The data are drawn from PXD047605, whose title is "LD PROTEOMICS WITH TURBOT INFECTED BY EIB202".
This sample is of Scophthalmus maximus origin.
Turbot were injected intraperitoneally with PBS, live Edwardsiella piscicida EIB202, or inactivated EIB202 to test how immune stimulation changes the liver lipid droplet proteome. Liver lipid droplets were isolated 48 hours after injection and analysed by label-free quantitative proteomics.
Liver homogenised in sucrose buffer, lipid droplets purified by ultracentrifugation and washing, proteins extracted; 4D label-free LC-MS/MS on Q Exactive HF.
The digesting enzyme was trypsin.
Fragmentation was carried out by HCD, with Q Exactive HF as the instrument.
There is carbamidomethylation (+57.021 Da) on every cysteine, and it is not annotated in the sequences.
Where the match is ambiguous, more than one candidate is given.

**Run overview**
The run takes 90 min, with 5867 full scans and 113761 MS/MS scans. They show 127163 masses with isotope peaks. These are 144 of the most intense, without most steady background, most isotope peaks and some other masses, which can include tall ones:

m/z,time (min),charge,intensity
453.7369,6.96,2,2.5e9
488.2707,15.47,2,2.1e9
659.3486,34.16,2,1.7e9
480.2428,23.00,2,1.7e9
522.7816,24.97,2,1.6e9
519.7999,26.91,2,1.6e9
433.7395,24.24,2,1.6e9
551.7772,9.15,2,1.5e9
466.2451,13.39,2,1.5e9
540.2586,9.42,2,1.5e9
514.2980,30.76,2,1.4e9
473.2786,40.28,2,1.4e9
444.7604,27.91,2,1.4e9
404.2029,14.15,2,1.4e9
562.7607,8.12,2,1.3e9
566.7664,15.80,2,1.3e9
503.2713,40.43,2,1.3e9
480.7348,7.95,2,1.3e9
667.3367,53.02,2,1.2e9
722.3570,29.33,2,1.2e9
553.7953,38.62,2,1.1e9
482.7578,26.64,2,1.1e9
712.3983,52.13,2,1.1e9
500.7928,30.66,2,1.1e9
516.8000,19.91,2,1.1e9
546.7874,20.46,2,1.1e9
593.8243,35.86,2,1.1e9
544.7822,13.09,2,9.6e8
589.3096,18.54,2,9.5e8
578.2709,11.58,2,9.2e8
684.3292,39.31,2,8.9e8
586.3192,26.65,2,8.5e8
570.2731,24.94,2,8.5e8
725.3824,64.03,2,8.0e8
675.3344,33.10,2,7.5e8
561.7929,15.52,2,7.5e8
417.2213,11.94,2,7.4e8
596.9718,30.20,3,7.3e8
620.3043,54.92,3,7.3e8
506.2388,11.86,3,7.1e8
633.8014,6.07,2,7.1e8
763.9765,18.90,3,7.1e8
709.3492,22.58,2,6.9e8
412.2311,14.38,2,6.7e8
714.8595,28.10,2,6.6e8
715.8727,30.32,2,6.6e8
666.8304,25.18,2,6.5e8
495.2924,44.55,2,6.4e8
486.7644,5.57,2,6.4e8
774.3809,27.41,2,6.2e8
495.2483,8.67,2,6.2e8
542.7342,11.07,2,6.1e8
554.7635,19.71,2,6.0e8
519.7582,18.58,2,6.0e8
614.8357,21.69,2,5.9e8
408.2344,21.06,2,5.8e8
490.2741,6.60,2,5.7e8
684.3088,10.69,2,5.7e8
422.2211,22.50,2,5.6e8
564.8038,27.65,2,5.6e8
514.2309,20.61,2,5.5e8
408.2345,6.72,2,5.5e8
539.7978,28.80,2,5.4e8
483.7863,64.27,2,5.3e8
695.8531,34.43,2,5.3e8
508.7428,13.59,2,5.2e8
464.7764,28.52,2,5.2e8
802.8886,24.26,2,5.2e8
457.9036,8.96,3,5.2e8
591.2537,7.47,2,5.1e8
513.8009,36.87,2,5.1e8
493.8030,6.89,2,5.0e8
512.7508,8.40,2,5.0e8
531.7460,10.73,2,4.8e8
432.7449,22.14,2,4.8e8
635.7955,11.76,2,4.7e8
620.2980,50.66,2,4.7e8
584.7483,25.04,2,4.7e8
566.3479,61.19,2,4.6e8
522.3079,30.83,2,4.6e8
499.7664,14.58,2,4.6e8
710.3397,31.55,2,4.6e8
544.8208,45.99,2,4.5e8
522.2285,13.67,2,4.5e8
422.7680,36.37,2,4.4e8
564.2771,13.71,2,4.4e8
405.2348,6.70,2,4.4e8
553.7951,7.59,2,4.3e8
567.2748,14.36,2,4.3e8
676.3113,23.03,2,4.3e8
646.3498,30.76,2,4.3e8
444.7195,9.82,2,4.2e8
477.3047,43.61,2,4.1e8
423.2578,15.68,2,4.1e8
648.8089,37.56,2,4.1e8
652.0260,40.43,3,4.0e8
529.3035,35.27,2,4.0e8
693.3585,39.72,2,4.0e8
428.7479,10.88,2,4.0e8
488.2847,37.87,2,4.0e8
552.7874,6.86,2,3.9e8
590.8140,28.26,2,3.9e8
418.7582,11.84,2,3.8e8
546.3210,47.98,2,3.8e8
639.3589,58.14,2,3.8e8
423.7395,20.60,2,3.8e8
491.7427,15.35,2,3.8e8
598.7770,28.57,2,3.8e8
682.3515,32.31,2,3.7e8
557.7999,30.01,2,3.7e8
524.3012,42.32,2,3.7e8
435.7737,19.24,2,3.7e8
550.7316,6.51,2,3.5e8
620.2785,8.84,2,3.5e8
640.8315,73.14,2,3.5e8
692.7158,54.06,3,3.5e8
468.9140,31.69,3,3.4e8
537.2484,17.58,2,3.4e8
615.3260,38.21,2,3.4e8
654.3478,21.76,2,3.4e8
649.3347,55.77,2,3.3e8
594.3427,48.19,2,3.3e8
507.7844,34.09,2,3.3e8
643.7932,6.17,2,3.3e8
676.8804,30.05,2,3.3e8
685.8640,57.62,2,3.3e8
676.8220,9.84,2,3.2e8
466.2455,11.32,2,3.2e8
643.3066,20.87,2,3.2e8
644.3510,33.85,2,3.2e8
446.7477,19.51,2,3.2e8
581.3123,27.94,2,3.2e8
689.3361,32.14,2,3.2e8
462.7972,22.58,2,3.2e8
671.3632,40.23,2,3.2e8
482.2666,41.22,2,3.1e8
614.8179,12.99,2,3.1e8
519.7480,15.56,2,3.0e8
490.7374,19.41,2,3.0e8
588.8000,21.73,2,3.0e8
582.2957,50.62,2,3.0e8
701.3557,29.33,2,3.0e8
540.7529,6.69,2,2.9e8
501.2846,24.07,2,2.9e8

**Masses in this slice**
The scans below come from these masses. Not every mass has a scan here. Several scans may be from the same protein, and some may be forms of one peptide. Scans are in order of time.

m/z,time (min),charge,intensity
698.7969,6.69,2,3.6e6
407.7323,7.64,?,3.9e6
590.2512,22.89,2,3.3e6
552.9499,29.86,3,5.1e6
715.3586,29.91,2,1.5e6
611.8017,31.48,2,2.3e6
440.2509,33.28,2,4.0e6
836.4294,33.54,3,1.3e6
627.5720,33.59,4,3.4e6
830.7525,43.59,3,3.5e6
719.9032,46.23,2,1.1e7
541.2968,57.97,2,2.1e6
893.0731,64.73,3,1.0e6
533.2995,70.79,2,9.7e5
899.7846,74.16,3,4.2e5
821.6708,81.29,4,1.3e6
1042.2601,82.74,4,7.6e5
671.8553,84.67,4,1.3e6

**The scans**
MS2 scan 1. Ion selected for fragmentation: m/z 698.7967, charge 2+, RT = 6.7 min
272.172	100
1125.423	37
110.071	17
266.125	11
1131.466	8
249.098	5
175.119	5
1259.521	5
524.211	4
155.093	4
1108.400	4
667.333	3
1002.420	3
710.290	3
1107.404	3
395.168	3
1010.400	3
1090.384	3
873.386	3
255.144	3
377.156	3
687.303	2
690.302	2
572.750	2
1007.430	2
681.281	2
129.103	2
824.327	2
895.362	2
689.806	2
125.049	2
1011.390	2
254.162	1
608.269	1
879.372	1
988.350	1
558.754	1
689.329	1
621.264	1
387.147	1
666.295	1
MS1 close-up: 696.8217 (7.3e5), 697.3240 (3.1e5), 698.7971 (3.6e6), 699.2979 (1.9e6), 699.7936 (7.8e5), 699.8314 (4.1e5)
ID: HQEEWNADDPR
P(correct): 0.99
Assignments: y2 at 272.172 | b9 at 1125.423 | imm(H) at 110.071 | b2 at 266.125 | y9 at 1131.466 | b2-NH3 at 249.098 | y1 at 175.119 | y10 at 1259.521 | b4 at 524.211 | b9-NH3 at 1108.400 | y8 at 1002.420 | b5 at 710.290 | b9-H2O at 1107.404 | b3 at 395.168 | b8 at 1010.400 | y7 at 873.386 | y2-NH3 at 255.144 | b3-H2O at 377.156 | y6 at 687.303 | b6 at 824.327 | b7 at 895.362 | y2-H2O at 254.162 | y10-H2O++ at 621.264

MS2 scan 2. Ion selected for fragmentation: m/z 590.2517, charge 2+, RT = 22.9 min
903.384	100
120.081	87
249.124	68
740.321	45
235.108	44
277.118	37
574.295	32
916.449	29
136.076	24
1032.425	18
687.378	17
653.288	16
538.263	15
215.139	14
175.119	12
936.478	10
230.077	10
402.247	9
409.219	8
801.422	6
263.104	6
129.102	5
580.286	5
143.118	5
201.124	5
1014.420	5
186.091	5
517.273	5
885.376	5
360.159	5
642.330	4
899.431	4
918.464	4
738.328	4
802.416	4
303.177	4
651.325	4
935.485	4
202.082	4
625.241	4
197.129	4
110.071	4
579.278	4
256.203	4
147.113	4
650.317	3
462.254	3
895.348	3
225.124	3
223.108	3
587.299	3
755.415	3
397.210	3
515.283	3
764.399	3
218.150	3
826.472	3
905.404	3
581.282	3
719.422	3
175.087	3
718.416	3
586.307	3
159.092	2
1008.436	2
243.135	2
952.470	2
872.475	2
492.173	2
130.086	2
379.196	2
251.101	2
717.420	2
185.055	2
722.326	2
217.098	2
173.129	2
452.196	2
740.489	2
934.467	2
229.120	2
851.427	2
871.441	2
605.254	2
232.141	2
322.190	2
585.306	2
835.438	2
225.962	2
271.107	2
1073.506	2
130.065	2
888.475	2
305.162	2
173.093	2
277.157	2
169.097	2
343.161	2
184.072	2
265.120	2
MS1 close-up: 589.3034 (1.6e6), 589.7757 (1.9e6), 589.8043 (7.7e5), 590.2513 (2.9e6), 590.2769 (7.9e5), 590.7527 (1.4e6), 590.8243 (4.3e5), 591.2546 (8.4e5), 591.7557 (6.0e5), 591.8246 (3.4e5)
ID: FEYSDESFR
P(correct): 0.99
Assignments: y7 at 903.384 | imm(F) at 120.081 | a2 at 249.124 | y6 at 740.321 | int(SF) at 235.108 | b2 at 277.118 | imm(Y) at 136.076 | y8 at 1032.425 | y5 at 653.288 | y4 at 538.263 | y1 at 175.119 | y3 at 409.219 | y8-H2O at 1014.420 | y7-H2O at 885.376 | int(YS-CO) at 223.108 | int(YS) at 251.101 | int(SF-H2O) at 217.098 | y7++ at 452.196 | y2 at 322.190 | y2-NH3 at 305.162

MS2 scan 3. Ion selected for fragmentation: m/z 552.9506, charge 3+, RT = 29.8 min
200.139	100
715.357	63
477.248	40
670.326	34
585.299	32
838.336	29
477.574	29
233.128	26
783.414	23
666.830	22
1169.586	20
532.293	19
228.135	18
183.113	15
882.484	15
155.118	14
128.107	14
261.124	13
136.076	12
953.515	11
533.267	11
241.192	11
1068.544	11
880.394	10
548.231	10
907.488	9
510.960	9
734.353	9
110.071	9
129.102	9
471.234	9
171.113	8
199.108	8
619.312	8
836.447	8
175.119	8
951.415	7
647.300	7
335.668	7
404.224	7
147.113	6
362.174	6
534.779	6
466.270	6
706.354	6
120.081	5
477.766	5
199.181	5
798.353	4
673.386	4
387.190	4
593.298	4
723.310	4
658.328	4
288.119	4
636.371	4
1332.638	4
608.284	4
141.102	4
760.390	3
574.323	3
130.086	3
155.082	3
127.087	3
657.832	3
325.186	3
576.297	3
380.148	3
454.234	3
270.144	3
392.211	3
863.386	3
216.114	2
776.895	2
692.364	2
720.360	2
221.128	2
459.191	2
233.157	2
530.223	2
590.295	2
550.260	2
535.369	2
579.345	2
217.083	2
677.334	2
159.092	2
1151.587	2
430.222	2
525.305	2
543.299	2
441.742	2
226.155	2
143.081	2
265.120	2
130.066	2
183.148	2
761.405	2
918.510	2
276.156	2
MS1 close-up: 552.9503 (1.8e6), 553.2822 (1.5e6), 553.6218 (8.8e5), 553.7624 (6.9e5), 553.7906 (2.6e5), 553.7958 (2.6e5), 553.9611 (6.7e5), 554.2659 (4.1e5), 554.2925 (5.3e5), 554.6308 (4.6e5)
ID: NLPYTDAVIHETQR
P(correct): 0.99
Assignments: a2 at 200.139 | y12++ at 715.357 | y5 at 670.326 | y10++ at 585.299 | int(PY-CO) at 233.128 | y6 at 783.414 | y11++ at 666.830 | y10 at 1169.586 | b2 at 228.135 | y7 at 882.484 | int(PY) at 261.124 | imm(Y) at 136.076 | y8 at 953.515 | y4 at 533.267 | y9 at 1068.544 | int(PYTDA) at 548.231 | imm(H) at 110.071 | int(AV) at 171.113 | y1 at 175.119 | int(PYTDAV) at 647.300 | y5++ at 335.668 | y3 at 404.224 | int(PYT) at 362.174 | y9++ at 534.779 | y12-H2O++ at 706.354 | int(TDAV) at 387.190 | int(TDA) at 288.119 | y11-H2O++ at 657.832 | b3 at 325.186 | y10-H2O++ at 576.297 | int(YTD) at 380.148 | y6++ at 392.211 | int(TD) at 217.083 | y10-H2O at 1151.587 | y7++ at 441.742 | int(YT) at 265.120

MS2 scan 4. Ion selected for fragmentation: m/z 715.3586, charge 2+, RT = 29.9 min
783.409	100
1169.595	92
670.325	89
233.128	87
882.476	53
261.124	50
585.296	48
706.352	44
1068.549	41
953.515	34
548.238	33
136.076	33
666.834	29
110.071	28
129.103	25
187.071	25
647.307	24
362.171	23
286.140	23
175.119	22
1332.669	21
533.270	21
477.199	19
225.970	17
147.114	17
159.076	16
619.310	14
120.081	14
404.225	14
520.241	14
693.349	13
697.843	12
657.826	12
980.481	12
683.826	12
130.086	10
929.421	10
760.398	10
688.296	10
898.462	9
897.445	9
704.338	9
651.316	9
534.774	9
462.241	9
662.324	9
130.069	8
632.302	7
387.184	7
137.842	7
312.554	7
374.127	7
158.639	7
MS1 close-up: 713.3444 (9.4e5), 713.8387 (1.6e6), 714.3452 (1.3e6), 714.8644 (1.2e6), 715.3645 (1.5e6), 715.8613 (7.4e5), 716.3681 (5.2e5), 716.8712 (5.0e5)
Relative to scan 3, this peptide measures about 227.13 Da lighter. The peaks in common include that scan's y6, y7, y8, y9, y9++, y10, y10++ and y11++.
ID: PYTDAVIHETQR
P(correct): 0.99
Assignments: y6 at 783.409 | y10 at 1169.595 | y5 at 670.325 | a2 at 233.128 | y7 at 882.476 | b2 at 261.124 | y10++ at 585.296 | parent-H2O++ at 706.352 | y9 at 1068.549 | y8 at 953.515 | b5 at 548.238 | imm(Y) at 136.076 | y11++ at 666.834 | imm(H) at 110.071 | int(DA) at 187.071 | b6 at 647.307 | b3 at 362.171 | int(DAV) at 286.140 | y1 at 175.119 | y11 at 1332.669 | y4 at 533.270 | b4 at 477.199 | int(DA-CO) at 159.076 | a6 at 619.310 | y3 at 404.225 | a5 at 520.241 | y11-H2O++ at 657.826 | b7 at 760.398 | b8 at 897.445 | y9++ at 534.774

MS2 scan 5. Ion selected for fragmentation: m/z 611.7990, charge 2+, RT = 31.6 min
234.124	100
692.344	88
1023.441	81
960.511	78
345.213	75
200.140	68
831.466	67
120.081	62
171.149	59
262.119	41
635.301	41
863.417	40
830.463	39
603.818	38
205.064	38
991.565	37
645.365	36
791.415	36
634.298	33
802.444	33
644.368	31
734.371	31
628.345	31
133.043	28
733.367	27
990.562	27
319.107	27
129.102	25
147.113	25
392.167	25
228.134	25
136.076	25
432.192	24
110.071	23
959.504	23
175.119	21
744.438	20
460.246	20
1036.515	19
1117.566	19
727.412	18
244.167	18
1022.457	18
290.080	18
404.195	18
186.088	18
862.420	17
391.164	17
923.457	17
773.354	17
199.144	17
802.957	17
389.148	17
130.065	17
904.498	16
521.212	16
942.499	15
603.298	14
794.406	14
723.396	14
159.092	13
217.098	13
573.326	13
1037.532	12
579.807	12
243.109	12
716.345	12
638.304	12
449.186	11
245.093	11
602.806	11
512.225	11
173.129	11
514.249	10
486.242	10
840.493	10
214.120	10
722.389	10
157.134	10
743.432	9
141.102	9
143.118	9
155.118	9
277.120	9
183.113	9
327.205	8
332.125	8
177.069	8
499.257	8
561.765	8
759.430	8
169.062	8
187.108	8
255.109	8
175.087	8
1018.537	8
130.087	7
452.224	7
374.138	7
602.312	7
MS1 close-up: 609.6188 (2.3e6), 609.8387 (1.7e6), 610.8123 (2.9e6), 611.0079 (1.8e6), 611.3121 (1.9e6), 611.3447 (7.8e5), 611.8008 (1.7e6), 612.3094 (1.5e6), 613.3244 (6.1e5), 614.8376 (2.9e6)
ID: M(+15.99)GNIVPM(+15.99)GFPK
P(correct): 0.99
Assignments: y6 at 692.344 | imm(F) at 120.081 | b2 at 205.064 | y7 at 791.415 | y6-CH4SO at 628.345 | b3 at 319.107 | y1-H2O at 129.102 | y1 at 147.113 | b4 at 432.192 | y7-CH4SO at 727.412 | y2 at 244.167 | a4 at 404.195 | y8 at 904.498 | parent-CH4SO++ at 579.807 | a2 at 177.069 | b3-CH4SO at 255.109 | y9 at 1018.537 | y1-NH3 at 130.087
Probable co-eluting peptide: NFESVALDPTK (2+, m/z 610.81): b2 at 262.119 | y3 at 345.213 | b3 at 391.164 | y5 at 573.326 | y7 at 743.432 | y8 at 830.463 | y9 at 959.504

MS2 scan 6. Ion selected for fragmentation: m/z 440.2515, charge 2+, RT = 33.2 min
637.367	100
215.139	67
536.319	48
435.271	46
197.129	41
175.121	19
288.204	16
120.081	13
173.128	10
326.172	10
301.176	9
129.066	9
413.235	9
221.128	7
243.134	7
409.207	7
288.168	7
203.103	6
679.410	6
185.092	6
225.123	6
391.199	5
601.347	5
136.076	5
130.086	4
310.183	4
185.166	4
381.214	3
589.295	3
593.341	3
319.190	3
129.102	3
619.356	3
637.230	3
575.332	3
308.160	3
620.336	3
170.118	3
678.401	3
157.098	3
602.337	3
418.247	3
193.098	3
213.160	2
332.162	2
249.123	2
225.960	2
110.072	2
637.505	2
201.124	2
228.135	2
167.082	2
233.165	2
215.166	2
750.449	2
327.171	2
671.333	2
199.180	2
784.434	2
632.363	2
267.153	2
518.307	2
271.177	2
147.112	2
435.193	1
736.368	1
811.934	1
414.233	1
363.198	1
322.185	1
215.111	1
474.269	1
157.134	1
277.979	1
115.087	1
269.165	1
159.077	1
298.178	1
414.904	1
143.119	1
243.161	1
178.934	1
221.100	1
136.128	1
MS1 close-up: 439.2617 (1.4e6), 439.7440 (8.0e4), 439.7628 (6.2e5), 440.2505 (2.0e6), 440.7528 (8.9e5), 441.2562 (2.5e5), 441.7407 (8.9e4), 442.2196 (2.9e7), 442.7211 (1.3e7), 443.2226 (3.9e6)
ID: EITTFLR
P(correct): 0.99
Assignments: y5 at 637.367 | a2 at 215.139 | y4 at 536.319 | y3 at 435.271 | y1 at 175.121 | y2 at 288.204 | imm(F) at 120.081 | b3-H2O at 326.172 | int(TF-CO) at 221.128 | b2 at 243.134 | int(TT) at 203.103 | int(TT-H2O) at 185.092 | b2-H2O at 225.123 | y5-H2O++ at 310.183 | y5++ at 319.190 | y5-H2O at 619.356 | y5-NH3 at 620.336 | y3-NH3 at 418.247 | int(TF) at 249.123 | y6 at 750.449 | y4-H2O at 518.307 | y2-NH3 at 271.177

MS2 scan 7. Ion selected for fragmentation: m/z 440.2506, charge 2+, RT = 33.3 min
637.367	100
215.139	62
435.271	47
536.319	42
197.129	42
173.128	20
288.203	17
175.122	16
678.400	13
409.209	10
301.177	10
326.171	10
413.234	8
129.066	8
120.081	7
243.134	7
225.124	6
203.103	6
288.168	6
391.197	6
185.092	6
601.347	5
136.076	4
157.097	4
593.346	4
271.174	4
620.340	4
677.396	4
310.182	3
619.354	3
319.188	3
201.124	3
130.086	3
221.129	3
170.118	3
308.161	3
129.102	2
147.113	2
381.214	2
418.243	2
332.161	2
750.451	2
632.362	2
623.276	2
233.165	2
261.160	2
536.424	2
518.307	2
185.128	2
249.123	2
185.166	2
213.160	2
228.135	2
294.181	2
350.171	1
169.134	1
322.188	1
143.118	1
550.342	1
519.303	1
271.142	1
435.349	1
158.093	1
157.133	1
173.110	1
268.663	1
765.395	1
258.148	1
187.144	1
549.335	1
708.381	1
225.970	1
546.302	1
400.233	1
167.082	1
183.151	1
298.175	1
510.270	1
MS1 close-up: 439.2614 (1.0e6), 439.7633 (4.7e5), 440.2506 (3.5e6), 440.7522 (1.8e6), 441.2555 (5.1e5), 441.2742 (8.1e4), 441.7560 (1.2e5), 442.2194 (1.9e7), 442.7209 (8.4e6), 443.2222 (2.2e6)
Same precursor as scan 6 and at about the same time. Recurring here: that scan's b2, y1, y2, y3, y4, y5, y5++ and y6.
ID: EITTFLR
P(correct): 0.99
Assignments: y5 at 637.367 | a2 at 215.139 | y3 at 435.271 | y4 at 536.319 | y2 at 288.203 | y1 at 175.122 | b3-H2O at 326.171 | imm(F) at 120.081 | b2 at 243.134 | b2-H2O at 225.124 | int(TT) at 203.103 | int(TT-H2O) at 185.092 | y2-NH3 at 271.174 | y5-NH3 at 620.340 | y5-H2O++ at 310.182 | y5-H2O at 619.354 | y5++ at 319.188 | int(TF-CO) at 221.129 | y3-NH3 at 418.243 | int(TTF-H2O) at 332.161 | y6 at 750.451 | int(FL-CO) at 233.165 | int(FL) at 261.160 | y4-H2O at 518.307 | int(TF) at 249.123 | int(TTF) at 350.171 | y1-NH3 at 158.093 | y4++ at 268.663

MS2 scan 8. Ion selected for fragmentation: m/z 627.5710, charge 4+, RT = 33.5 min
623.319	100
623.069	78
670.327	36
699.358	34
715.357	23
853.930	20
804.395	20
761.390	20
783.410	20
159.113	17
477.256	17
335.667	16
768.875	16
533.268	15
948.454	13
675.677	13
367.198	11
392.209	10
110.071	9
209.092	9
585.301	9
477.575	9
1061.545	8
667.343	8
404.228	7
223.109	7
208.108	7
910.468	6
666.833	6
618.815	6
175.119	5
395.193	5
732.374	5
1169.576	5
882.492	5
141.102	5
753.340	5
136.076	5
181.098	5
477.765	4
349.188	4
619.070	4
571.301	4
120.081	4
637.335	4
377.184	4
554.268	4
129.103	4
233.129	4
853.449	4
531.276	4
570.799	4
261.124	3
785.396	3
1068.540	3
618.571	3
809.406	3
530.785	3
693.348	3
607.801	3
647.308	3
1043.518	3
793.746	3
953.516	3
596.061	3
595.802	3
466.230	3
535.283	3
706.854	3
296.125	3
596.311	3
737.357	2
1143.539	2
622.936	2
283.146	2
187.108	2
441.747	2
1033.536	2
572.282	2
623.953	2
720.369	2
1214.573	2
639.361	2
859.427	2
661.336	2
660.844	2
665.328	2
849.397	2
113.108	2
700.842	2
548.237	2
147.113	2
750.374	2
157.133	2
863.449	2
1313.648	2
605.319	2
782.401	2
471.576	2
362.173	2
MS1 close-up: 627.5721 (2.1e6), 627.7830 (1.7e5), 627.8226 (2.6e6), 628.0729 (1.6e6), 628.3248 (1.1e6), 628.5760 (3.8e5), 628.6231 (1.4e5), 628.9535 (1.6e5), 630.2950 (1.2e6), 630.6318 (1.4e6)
Against scan 3, this peptide measures about 850.42 Da heavier. The peaks in common include that scan's y7, y7++, y8, y9, y10, y10++, y11++ and y12++.
ID: QPSVADRPNLPYTDAVIHETQR
P(correct): 0.99
Assignments: parent-NH3++++ at 623.319 | parent-H2O++++ at 623.069 | y5 at 670.327 | y18+++ at 699.358 | y12++ at 715.357 | b16-H2O++ at 853.930 | b15-H2O++ at 804.395 | y20+++ at 761.390 | y6 at 783.410 | int(SV-CO) at 159.113 | y8++ at 477.256 | y5++ at 335.667 | b14-H2O++ at 768.875 | y4 at 533.268 | b9-NH3 at 948.454 | y17+++ at 675.677 | y6++ at 392.209 | imm(H) at 110.071 | b2-NH3 at 209.092 | y10++ at 585.301 | b10-NH3 at 1061.545 | y3 at 404.228 | b2-H2O at 208.108 | b17-H2O++ at 910.468 | y11++ at 666.833 | y1 at 175.119 | b4-NH3 at 395.193 | y19+++ at 732.374 | y10 at 1169.576 | y7 at 882.492 | imm(Y) at 136.076 | y16+++ at 637.335 | int(PY-CO) at 233.129 | b10-NH3++ at 531.276 | int(PY) at 261.124 | y9 at 1068.540 | b10-H2O++ at 530.785 | int(PYTDAV) at 647.308 | b19-H2O++ at 1043.518 | y21+++ at 793.746 | y8 at 953.516 | b5-NH3 at 466.230 | y12-NH3++ at 706.854 | b3-NH3 at 296.125 | b7-NH3 at 737.357 | int(SV) at 187.108 | y7++ at 441.747 | b13++ at 720.369 | b12-NH3++ at 661.336 | b12-H2O++ at 660.844 | int(PYTDA) at 548.237 | int(PYT) at 362.173

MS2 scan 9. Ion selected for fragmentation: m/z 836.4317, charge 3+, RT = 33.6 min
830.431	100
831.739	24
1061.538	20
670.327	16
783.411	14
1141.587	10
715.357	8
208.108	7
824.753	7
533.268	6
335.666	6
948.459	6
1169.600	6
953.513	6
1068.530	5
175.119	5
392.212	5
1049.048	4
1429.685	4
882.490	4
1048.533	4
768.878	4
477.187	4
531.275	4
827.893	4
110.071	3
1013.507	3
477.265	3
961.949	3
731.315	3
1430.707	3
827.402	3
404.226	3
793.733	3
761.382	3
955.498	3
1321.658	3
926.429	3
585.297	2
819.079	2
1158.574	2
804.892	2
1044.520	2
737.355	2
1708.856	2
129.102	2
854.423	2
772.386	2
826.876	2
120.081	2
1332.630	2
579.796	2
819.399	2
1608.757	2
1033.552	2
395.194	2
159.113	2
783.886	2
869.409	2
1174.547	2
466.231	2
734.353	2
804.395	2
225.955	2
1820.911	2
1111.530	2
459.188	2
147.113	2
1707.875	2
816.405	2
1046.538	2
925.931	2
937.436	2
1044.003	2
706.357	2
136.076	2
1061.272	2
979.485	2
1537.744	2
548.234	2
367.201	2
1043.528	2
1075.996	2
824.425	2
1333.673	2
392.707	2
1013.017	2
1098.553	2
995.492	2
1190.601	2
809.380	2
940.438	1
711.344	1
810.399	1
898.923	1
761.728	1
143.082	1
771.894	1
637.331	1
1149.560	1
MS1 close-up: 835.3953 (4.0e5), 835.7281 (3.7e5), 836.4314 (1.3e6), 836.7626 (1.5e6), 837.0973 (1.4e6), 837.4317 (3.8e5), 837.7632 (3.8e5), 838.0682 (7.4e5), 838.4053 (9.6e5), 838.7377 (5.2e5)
The same neutral mass as scan 8, in a different charge state and at about the same time. Recurring here: scan 8's y6++, y7, y8, y8++, y9, y10, y10++ and y12++.
ID: QPSVADRPNLPYTDAVIHETQR
P(correct): 0.90
Assignments: parent-H2O+++ at 830.431 | b10-NH3 at 1061.538 | y5 at 670.327 | y6 at 783.411 | y20++ at 1141.587 | y12++ at 715.357 | b2-H2O at 208.108 | y4 at 533.268 | y5++ at 335.666 | b9-NH3 at 948.459 | y10 at 1169.600 | y8 at 953.513 | y9 at 1068.530 | y1 at 175.119 | y6++ at 392.212 | y12 at 1429.685 | y7 at 882.490 | y18++ at 1048.533 | b14-H2O++ at 768.878 | b10-NH3++ at 531.275 | imm(H) at 110.071 | y8++ at 477.265 | y3 at 404.226 | y16++ at 955.498 | b12-NH3 at 1321.658 | y10++ at 585.297 | b11-NH3 at 1158.574 | b15-NH3++ at 804.892 | b7-NH3 at 737.355 | b16-NH3++ at 854.423 | y11 at 1332.630 | b11-NH3++ at 579.796 | b15-NH3 at 1608.757 | b4-NH3 at 395.194 | b5-NH3 at 466.231 | b15-H2O++ at 804.395 | b17-NH3 at 1820.911 | b19-NH3++ at 1044.003 | y12-H2O++ at 706.357 | imm(Y) at 136.076 | b18-NH3++ at 979.485 | b14-NH3 at 1537.744 | int(PYTDA) at 548.234 | b19-H2O++ at 1043.528 | y17++ at 1013.017 | y13++ at 771.894

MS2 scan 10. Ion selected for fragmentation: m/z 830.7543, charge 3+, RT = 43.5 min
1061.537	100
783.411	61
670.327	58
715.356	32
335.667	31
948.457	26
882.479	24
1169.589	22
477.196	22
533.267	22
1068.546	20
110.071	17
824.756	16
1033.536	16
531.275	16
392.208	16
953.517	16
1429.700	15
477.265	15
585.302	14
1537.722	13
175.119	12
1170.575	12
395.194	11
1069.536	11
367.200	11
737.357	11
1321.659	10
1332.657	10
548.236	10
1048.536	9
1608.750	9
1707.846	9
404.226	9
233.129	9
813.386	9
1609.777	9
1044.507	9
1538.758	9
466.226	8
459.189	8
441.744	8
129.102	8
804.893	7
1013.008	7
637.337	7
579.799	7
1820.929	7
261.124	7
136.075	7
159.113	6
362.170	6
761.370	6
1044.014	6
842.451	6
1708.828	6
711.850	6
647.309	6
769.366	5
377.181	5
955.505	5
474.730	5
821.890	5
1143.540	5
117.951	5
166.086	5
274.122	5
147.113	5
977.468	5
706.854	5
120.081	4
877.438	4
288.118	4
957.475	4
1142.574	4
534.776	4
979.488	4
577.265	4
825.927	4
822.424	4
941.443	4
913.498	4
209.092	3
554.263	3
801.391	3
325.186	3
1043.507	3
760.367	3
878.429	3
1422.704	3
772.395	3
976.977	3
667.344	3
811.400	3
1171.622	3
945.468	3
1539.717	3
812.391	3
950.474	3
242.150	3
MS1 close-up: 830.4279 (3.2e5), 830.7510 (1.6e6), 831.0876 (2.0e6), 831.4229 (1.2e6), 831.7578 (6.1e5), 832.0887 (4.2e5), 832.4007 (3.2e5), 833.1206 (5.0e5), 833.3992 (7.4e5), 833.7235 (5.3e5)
Relative to scan 8, this peptide measures about 17.01 Da lighter. The peaks in common include that scan's y7, y7++, y8, y8++, y9, y10, y10++ and y12++. Shifted by that mass, divided by the ion's charge: that scan's b13++ to 711.850.
ID: (-17.03)-QPSVADRPNLPYTDAVIHETQR
P(correct): 0.99
Assignments: b10 at 1061.537 | y6 at 783.411 | y5 at 670.327 | y12++ at 715.356 | y5++ at 335.667 | b9 at 948.457 | y7 at 882.479 | y10 at 1169.589 | int(PYTD) at 477.196 | y4 at 533.267 | y9 at 1068.546 | imm(H) at 110.071 | parent-H2O+++ at 824.756 | b10++ at 531.275 | y6++ at 392.208 | y8 at 953.517 | y12 at 1429.700 | y8++ at 477.265 | y10++ at 585.302 | b14 at 1537.722 | y1 at 175.119 | b4 at 395.194 | a4 at 367.200 | b7 at 737.357 | b12 at 1321.659 | y11 at 1332.657 | int(PYTDA) at 548.236 | y18++ at 1048.536 | b15 at 1608.750 | b16 at 1707.846 | y3 at 404.226 | int(PY-CO) at 233.129 | b10-NH3 at 1044.507 | b5 at 466.226 | y7++ at 441.744 | b15++ at 804.893 | y17++ at 1013.008 | b11++ at 579.799 | b17 at 1820.929 | int(PY) at 261.124 | imm(Y) at 136.075 | int(PYT) at 362.170 | b19++ at 1044.014 | b13++ at 711.850 | b14++ at 769.366 | b4-H2O at 377.181 | y16++ at 955.505 | b9++ at 474.730 | y12-NH3++ at 706.854 | y15++ at 877.438 | int(TDA) at 288.118 | y9++ at 534.776 | b18++ at 979.488 | b2 at 209.092 | int(PNL) at 325.186 | b14-H2O++ at 760.367 | b13 at 1422.704

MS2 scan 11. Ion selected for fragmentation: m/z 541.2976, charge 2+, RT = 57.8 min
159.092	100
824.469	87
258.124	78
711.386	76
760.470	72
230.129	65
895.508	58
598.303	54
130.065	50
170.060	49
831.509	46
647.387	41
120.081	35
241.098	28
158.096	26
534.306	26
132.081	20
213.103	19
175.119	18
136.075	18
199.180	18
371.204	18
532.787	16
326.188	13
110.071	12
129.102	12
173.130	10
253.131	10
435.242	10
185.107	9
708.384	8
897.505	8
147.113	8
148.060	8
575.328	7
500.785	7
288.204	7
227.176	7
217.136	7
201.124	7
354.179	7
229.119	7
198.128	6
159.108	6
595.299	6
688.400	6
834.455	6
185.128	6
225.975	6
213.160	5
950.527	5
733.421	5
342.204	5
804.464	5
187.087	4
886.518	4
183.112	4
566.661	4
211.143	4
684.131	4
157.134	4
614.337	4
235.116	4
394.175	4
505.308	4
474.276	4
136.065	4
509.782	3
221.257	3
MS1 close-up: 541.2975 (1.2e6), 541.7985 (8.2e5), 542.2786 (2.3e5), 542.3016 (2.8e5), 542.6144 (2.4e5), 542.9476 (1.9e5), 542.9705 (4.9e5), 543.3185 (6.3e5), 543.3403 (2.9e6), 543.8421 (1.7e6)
ID: WALLYM(+15.99)IR
P(correct): 0.99
Assignments: imm(W) at 159.092 | y6 at 824.469 | b2 at 258.124 | y5 at 711.386 | y6-CH4SO at 760.470 | a2 at 230.129 | y7 at 895.508 | y4 at 598.303 | y7-CH4SO at 831.509 | y5-CH4SO at 647.387 | y4-CH4SO at 534.306 | y1 at 175.119 | imm(Y) at 136.075 | int(LL-CO) at 199.180 | b3 at 371.204 | parent-NH3++ at 532.787 | y3 at 435.242 | y2 at 288.204 | int(LL) at 227.176 | int(AL) at 185.128 | int(AL-CO) at 157.134

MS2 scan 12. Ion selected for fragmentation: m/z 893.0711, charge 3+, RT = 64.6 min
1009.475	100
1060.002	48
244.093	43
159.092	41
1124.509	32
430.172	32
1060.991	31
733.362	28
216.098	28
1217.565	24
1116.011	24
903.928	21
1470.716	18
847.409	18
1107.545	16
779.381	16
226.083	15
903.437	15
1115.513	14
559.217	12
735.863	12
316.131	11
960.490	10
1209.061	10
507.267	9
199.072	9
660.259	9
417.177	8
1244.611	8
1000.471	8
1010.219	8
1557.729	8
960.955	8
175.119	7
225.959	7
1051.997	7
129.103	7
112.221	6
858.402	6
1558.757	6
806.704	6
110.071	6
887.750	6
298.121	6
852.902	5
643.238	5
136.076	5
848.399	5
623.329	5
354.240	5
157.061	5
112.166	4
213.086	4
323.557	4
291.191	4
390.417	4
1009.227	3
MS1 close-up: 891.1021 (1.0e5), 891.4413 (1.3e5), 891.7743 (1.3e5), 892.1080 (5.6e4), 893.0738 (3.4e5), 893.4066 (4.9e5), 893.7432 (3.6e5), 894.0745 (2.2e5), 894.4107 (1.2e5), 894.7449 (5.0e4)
ID: NEWETPDTFSPEHFLNPEGQFR
P(correct): 0.99
Assignments: y17++ at 1009.475 | y18++ at 1060.002 | b2 at 244.093 | imm(W) at 159.092 | y19++ at 1124.509 | b3 at 430.172 | y6 at 733.362 | a2 at 216.098 | y20++ at 1217.565 | y19-NH3++ at 1116.011 | y12 at 1470.716 | y7 at 847.409 | y9 at 1107.545 | y13++ at 779.381 | b2-H2O at 226.083 | y15++ at 903.437 | y19-H2O++ at 1115.513 | b4 at 559.217 | y12++ at 735.863 | int(EW) at 316.131 | y8 at 960.490 | y20-NH3++ at 1209.061 | y4 at 507.267 | b5 at 660.259 | int(WET) at 417.177 | y10 at 1244.611 | y17-H2O++ at 1000.471 | y13 at 1557.729 | y16++ at 960.955 | y1 at 175.119 | imm(H) at 110.071 | int(EW-H2O) at 298.121 | y14++ at 852.902 | b5-NH3 at 643.238 | int(PD) at 213.086

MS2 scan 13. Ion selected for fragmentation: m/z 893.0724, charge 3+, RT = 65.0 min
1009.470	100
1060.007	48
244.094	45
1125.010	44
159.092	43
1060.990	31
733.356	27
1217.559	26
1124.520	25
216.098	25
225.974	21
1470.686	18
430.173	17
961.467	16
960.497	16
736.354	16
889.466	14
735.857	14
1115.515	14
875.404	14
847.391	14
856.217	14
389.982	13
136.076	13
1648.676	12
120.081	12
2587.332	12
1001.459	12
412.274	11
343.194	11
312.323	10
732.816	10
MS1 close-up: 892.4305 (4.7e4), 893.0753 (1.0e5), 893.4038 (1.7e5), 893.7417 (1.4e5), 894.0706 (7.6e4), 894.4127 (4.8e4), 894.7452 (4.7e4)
Same precursor as scan 12 and at about the same time. Shared peaks include scan 12's y7, y8, y12, y12++, y17++, y18++, y19++ and y20++.
ID: NEWETPDTFSPEHFLNPEGQFR
P(correct): 0.90
Assignments: y17++ at 1009.470 | y18++ at 1060.007 | b2 at 244.094 | imm(W) at 159.092 | y6 at 733.356 | y20++ at 1217.559 | y19++ at 1124.520 | a2 at 216.098 | y12 at 1470.686 | b3 at 430.173 | y8 at 960.497 | y12++ isotope at 736.354 | y12++ at 735.857 | y19-H2O++ at 1115.515 | y7 at 847.391 | imm(F) at 120.081

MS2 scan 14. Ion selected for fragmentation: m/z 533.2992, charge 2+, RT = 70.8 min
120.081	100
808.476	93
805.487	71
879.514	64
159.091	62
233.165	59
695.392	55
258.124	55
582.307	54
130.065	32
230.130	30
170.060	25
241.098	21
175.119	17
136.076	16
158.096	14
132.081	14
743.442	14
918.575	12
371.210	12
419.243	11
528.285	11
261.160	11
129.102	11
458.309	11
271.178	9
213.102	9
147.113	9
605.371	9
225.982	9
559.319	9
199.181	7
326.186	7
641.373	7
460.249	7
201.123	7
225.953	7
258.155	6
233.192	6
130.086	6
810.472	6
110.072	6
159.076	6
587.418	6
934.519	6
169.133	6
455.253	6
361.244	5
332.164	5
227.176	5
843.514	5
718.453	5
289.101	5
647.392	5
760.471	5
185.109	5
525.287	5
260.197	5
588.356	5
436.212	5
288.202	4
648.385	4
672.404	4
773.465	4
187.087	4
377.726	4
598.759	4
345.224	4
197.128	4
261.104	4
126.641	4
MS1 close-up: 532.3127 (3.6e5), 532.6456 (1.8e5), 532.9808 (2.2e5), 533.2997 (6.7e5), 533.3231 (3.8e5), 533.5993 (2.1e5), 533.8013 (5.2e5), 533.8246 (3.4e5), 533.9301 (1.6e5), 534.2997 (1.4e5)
Against scan 11, the neutral mass is about 16.00 Da lighter. Shared peaks include that scan's b2, b3, y1 and y2. Moved by the same mass: scan 11's y3 to 419.243, y4 to 582.307, y5 to 695.392, y6 to 808.476, y7 to 879.514.
ID: WALLYMIR
P(correct): 0.99
Assignments: y6 at 808.476 | y7 at 879.514 | imm(W) at 159.091 | y5 at 695.392 | b2 at 258.124 | y4 at 582.307 | a2 at 230.130 | y1 at 175.119 | imm(Y) at 136.076 | b3 at 371.210 | y3 at 419.243 | y2-NH3 at 271.178 | int(LL-CO) at 199.181 | int(LL) at 227.176 | y2 at 288.202
Probable co-eluting peptide: FLSMLLTLK (2+, m/z 533.32): y1 at 147.113 | y2 at 260.197 | b2 at 261.160 | y3 at 361.244 | y6 at 718.453 | y7 at 805.487 | y8 at 918.575

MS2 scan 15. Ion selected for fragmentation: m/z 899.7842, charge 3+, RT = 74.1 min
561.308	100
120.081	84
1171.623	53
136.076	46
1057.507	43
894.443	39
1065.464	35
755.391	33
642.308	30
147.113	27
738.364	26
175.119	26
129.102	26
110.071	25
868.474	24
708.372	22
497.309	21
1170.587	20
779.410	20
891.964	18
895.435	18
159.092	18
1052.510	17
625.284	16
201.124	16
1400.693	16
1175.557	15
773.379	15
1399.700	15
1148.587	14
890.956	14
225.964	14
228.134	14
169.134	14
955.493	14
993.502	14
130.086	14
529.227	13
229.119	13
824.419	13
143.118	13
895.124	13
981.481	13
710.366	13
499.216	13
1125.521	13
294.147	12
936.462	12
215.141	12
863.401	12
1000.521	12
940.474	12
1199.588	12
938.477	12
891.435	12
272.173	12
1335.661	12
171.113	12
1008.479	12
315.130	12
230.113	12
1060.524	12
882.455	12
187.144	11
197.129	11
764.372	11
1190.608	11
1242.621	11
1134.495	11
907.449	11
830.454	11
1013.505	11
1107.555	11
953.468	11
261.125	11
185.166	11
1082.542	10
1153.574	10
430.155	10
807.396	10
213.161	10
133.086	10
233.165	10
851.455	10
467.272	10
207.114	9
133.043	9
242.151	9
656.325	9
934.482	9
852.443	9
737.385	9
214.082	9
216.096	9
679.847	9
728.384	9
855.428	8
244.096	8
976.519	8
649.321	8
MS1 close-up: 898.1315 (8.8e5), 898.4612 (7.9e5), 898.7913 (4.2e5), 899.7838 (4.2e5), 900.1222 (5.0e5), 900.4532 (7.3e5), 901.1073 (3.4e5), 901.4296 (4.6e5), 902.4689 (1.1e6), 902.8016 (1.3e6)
ID: LDNEAVLLSGSAQTQLYDAFPGLM(+15.99)K
P(correct): 0.99
Assignments: y5 at 561.308 | imm(F) at 120.081 | imm(Y) at 136.076 | y9 at 1057.507 | y8 at 894.443 | b7 at 755.391 | b6 at 642.308 | y1 at 147.113 | b7-NH3 at 738.364 | y1-H2O at 129.102 | b8 at 868.474 | y6 at 708.372 | y5-CH4SO at 497.309 | b12 at 1170.587 | y7 at 779.410 | b6-NH3 at 625.284 | a2 at 201.124 | b14 isotope at 1400.693 | b14 at 1399.700 | b9 at 955.493 | y9-CH4SO at 993.502 | y1-NH3 at 130.086 | b2 at 229.119 | int(AV-CO) at 143.118 | y2 at 294.147 | y16-NH3++ at 863.401 | b9-NH3 at 938.477 | int(AV) at 171.113 | int(NEA) at 315.130 | int(QT) at 230.113 | y13++ at 764.372 | int(LM(+15.99)) at 261.125 | int(VL-CO) at 185.166 | b11-NH3 at 1082.542 | b12-NH3 at 1153.574 | int(DNEA) at 430.155 | int(VL) at 213.161 | b8-NH3 at 851.455 | int(QL) at 242.151 | b7-H2O at 737.385 | int(GSA) at 216.096

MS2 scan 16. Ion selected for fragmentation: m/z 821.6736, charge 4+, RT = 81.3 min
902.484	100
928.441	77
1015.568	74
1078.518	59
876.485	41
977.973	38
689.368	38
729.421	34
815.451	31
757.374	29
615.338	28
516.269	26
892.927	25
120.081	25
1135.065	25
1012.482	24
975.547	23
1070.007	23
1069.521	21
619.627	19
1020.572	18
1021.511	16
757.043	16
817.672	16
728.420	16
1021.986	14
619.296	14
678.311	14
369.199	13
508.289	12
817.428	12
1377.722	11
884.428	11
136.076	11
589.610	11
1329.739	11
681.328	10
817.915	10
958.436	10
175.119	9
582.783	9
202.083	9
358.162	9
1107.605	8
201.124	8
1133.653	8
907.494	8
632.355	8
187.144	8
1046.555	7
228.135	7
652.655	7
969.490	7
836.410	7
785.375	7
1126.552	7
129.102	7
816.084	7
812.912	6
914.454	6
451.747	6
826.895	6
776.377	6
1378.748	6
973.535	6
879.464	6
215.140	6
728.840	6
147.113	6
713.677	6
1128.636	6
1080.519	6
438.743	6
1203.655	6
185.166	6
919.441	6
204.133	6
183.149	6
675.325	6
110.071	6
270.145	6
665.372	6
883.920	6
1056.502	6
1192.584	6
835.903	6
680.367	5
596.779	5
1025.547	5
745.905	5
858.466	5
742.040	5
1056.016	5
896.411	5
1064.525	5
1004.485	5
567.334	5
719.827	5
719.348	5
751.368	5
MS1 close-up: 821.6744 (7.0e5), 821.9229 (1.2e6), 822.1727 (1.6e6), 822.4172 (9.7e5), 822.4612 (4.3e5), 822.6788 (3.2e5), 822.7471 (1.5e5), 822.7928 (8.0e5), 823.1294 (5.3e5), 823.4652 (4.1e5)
ID: EEQGRPFNPHYTITNAVSNIISSLVFGHR
P(correct): 0.99
Assignments: y8 at 902.484 | b16++ at 928.441 | y9 at 1015.568 | b19++ at 1078.518 | b17++ at 977.973 | y7 at 815.451 | b20+++ isotope at 757.374 | y5 at 615.338 | y4 at 516.269 | b15++ at 892.927 | imm(F) at 120.081 | b20++ at 1135.065 | b18-H2O++ at 1012.482 | b19-NH3++ at 1070.007 | b19-H2O++ at 1069.521 | b16+++ isotope at 619.627 | b20+++ at 757.043 | parent-NH3++++ isotope at 817.672 | y6 at 728.420 | b16+++ at 619.296 | b11++ at 678.311 | y3 at 369.199 | y9++ at 508.289 | parent-NH3++++ at 817.428 | b15-H2O++ isotope at 884.428 | imm(Y) at 136.076 | y12 at 1329.739 | b18+++ at 681.328 | parent-NH3++++ 2nd isotope at 817.915 | b8 at 958.436 | y1 at 175.119 | int(SN) at 202.083 | int(IS) at 201.124 | int(TI-CO) at 187.144 | y19++ at 1046.555 | int(NI) at 228.135 | b14++ isotope at 836.410 | b13++ at 785.375 | b20-NH3++ at 1126.552 | y8++ at 451.747 | b14-H2O++ at 826.895 | b13-H2O++ at 776.377 | int(TI) at 215.140 | b12++ at 728.840 | y10 at 1128.636 | b16-H2O++ at 919.441 | imm(H) at 110.071 | y12++ at 665.372 | b15-H2O++ at 883.920 | b14++ at 835.903 | b10++ at 596.779 | b12-H2O++ at 719.827 | b19+++ at 719.348

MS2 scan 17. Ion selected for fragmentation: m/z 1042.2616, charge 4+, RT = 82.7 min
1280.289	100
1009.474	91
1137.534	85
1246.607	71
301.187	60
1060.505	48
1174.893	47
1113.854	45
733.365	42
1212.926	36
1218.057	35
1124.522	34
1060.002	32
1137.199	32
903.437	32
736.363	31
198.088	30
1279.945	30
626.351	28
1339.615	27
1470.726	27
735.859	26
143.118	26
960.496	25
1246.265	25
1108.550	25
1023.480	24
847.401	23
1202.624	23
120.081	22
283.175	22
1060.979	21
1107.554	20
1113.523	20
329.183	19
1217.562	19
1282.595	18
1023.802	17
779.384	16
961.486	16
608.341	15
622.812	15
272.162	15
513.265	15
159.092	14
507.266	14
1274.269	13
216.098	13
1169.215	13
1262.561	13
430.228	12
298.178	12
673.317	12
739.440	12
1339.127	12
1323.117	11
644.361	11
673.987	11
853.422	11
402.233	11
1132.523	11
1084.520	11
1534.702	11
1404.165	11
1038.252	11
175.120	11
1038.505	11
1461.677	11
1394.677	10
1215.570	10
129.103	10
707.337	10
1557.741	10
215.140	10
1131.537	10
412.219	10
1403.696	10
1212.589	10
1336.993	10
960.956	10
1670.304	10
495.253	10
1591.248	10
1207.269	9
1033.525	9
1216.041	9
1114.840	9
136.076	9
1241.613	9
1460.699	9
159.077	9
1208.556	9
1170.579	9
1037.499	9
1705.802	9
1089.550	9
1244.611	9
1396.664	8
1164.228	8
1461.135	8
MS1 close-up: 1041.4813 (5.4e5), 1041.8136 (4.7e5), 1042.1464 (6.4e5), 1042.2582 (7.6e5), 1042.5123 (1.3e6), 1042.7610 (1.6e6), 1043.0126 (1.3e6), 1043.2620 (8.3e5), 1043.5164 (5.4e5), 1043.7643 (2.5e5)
Relative to scan 13, this peptide measures about 1488.82 Da heavier. The peaks in common include that scan's y6, y7, y8, y12++, y17++, y18++, y19++ and y20++.
ID: GTGITTILASALFDKNEWETPDTFSPEHFLNPEGQFR
P(correct): 0.99
Assignments: y33+++ isotope at 1280.289 | y17++ at 1009.474 | y29+++ isotope at 1137.534 | y32+++ isotope at 1246.607 | a4 at 301.187 | y18++ isotope at 1060.505 | y30+++ at 1174.893 | y28+++ isotope at 1113.854 | y6 at 733.365 | y31+++ isotope at 1212.926 | y20++ isotope at 1218.057 | y19++ at 1124.522 | y18++ at 1060.002 | y29+++ at 1137.199 | y15++ at 903.437 | y12++ isotope at 736.363 | b3-H2O at 198.088 | y33+++ at 1279.945 | b7-H2O at 626.351 | y12 at 1470.726 | y12++ at 735.859 | y8 at 960.496 | y32+++ at 1246.265 | y9 isotope at 1108.550 | y7 at 847.401 | imm(F) at 120.081 | y9 at 1107.554 | y28+++ at 1113.523 | b4 at 329.183 | y20++ at 1217.562 | y13++ at 779.384 | y10++ at 622.812 | int(TGI) at 272.162 | b6-H2O at 513.265 | imm(W) at 159.092 | y4 at 507.266 | b3 at 216.098 | b5 at 430.228 | y17+++ at 673.317 | b8-H2O at 739.440 | y22++ at 1339.127 | b7 at 644.361 | a5 at 402.233 | y27+++ at 1084.520 | y1 at 175.120 | y13 at 1557.741 | int(IT) at 215.140 | b5-H2O at 412.219 | y31+++ at 1212.589 | y16++ at 960.956 | b2 at 159.077 | y20-H2O++ at 1208.556 | y9-H2O at 1089.550 | y10 at 1244.611

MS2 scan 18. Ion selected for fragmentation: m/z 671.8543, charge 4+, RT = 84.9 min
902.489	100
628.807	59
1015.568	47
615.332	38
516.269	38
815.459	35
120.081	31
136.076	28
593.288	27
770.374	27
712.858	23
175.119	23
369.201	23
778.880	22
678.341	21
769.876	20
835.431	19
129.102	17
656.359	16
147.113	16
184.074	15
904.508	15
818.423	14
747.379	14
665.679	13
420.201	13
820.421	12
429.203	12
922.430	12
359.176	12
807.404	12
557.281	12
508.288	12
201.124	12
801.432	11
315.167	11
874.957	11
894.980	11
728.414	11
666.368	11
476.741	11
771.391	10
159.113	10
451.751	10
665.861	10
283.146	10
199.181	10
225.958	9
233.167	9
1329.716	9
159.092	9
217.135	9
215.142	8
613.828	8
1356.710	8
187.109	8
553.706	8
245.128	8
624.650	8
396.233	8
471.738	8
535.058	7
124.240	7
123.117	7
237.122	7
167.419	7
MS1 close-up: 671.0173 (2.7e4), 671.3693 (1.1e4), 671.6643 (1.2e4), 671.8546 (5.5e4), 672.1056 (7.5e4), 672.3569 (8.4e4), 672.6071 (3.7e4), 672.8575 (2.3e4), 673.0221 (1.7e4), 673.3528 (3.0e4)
Relative to scan 16, the neutral mass is about 599.28 Da lighter. The peaks in common include that scan's y5, y6, y7, y8, y8++, y9, y9++ and y12. Shifted by that mass, divided by the ion's charge: that scan's b12++ to 429.203 (b7++ here), b16++ to 628.807 (b11++ here), b17++ to 678.341 (b12++ here), b19++ to 778.880 (b14++ here), b20++ to 835.431 (b15++ here).
ID: PFNPHYTITNAVSNIISSLVFGHR
P(correct): 0.99
Assignments: y8 at 902.489 | b11++ at 628.807 | y9 at 1015.568 | y5 at 615.332 | y4 at 516.269 | y7 at 815.459 | imm(F) at 120.081 | imm(Y) at 136.076 | b5 at 593.288 | b14-NH3++ at 770.374 | b13-H2O++ at 712.858 | y1 at 175.119 | y3 at 369.201 | b14++ at 778.880 | b12++ at 678.341 | b14-H2O++ at 769.876 | b15++ at 835.431 | y12-H2O++ at 656.359 | b7-H2O++ at 420.201 | b7++ at 429.203 | b3 at 359.176 | y9++ at 508.288 | int(IS) at 201.124 | int(SNI) at 315.167 | y6 at 728.414 | b8-H2O++ at 476.741 | int(VS-CO) at 159.113 | y8++ at 451.751 | y12 at 1329.716 | a2 at 217.135 | int(TI) at 215.142 | int(VS) at 187.109 | b2 at 245.128

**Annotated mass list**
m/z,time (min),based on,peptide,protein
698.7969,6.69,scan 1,HQEEWNADDPR,Putative cytochrome P450 2J2-like (A0A2U9C6G4)
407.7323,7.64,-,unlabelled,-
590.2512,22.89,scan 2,FEYSDESFR,Putative cytochrome P450 2J2-like (A0A2U9C6G4)
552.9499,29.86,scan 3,NLPYTDAVIHETQR,Putative cytochrome P450 2J2-like (A0A2U9C6G4)
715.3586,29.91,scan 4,PYTDAVIHETQR,Putative cytochrome P450 2J2-like (A0A2U9C6G4)
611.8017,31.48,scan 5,M(+15.99)GNIVPM(+15.99)GFPK,Putative cytochrome P450 2J2-like (A0A2U9C6G4)
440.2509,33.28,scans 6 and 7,EITTFLR,Putative cytochrome P450 2J2-like (A0A2U9C6G4)
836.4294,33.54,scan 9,QPSVADRPNLPYTDAVIHETQR,Putative cytochrome P450 2J2-like (A0A2U9C6G4)
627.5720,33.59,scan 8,QPSVADRPNLPYTDAVIHETQR,Putative cytochrome P450 2J2-like (A0A2U9C6G4)
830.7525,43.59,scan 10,(-17.03)-QPSVADRPNLPYTDAVIHETQR,Putative cytochrome P450 2J2-like (A0A2U9C6G4)
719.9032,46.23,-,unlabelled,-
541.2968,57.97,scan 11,WALLYM(+15.99)IR,Putative cytochrome P450 2J2-like (A0A2U9C6G4)
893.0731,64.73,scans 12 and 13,NEWETPDTFSPEHFLNPEGQFR,Putative cytochrome P450 2J2-like (A0A2U9C6G4)
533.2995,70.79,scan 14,WALLYMIR,Putative cytochrome P450 2J2-like (A0A2U9C6G4)
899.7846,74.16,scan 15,LDNEAVLLSGSAQTQLYDAFPGLM(+15.99)K,Putative cytochrome P450 2J2-like (A0A2U9C6G4)
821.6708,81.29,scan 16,EEQGRPFNPHYTITNAVSNIISSLVFGHR,Putative cytochrome P450 2J2-like (A0A2U9C6G4)
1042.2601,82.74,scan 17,GTGITTILASALFDKNEWETPDTFSPEHFLNPEGQFR,Putative cytochrome P450 2J2-like (A0A2U9C6G4)
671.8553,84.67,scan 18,PFNPHYTITNAVSNIISSLVFGHR,Putative cytochrome P450 2J2-like (A0A2U9C6G4)

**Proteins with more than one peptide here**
- Scans 1, 2, 3, 4, 5, 6, 7, 8, 9, 10, 11, 12, 13, 14, 15, 16, 17 and 18: 13 peptides of Putative cytochrome P450 2J2-like (SMAX5B_017637, A0A2U9C6G4). These scans cover residues 163-200, 205-229, 244-250, 256-266, 313-320, 341-373 and 389-425 of its 946 residues.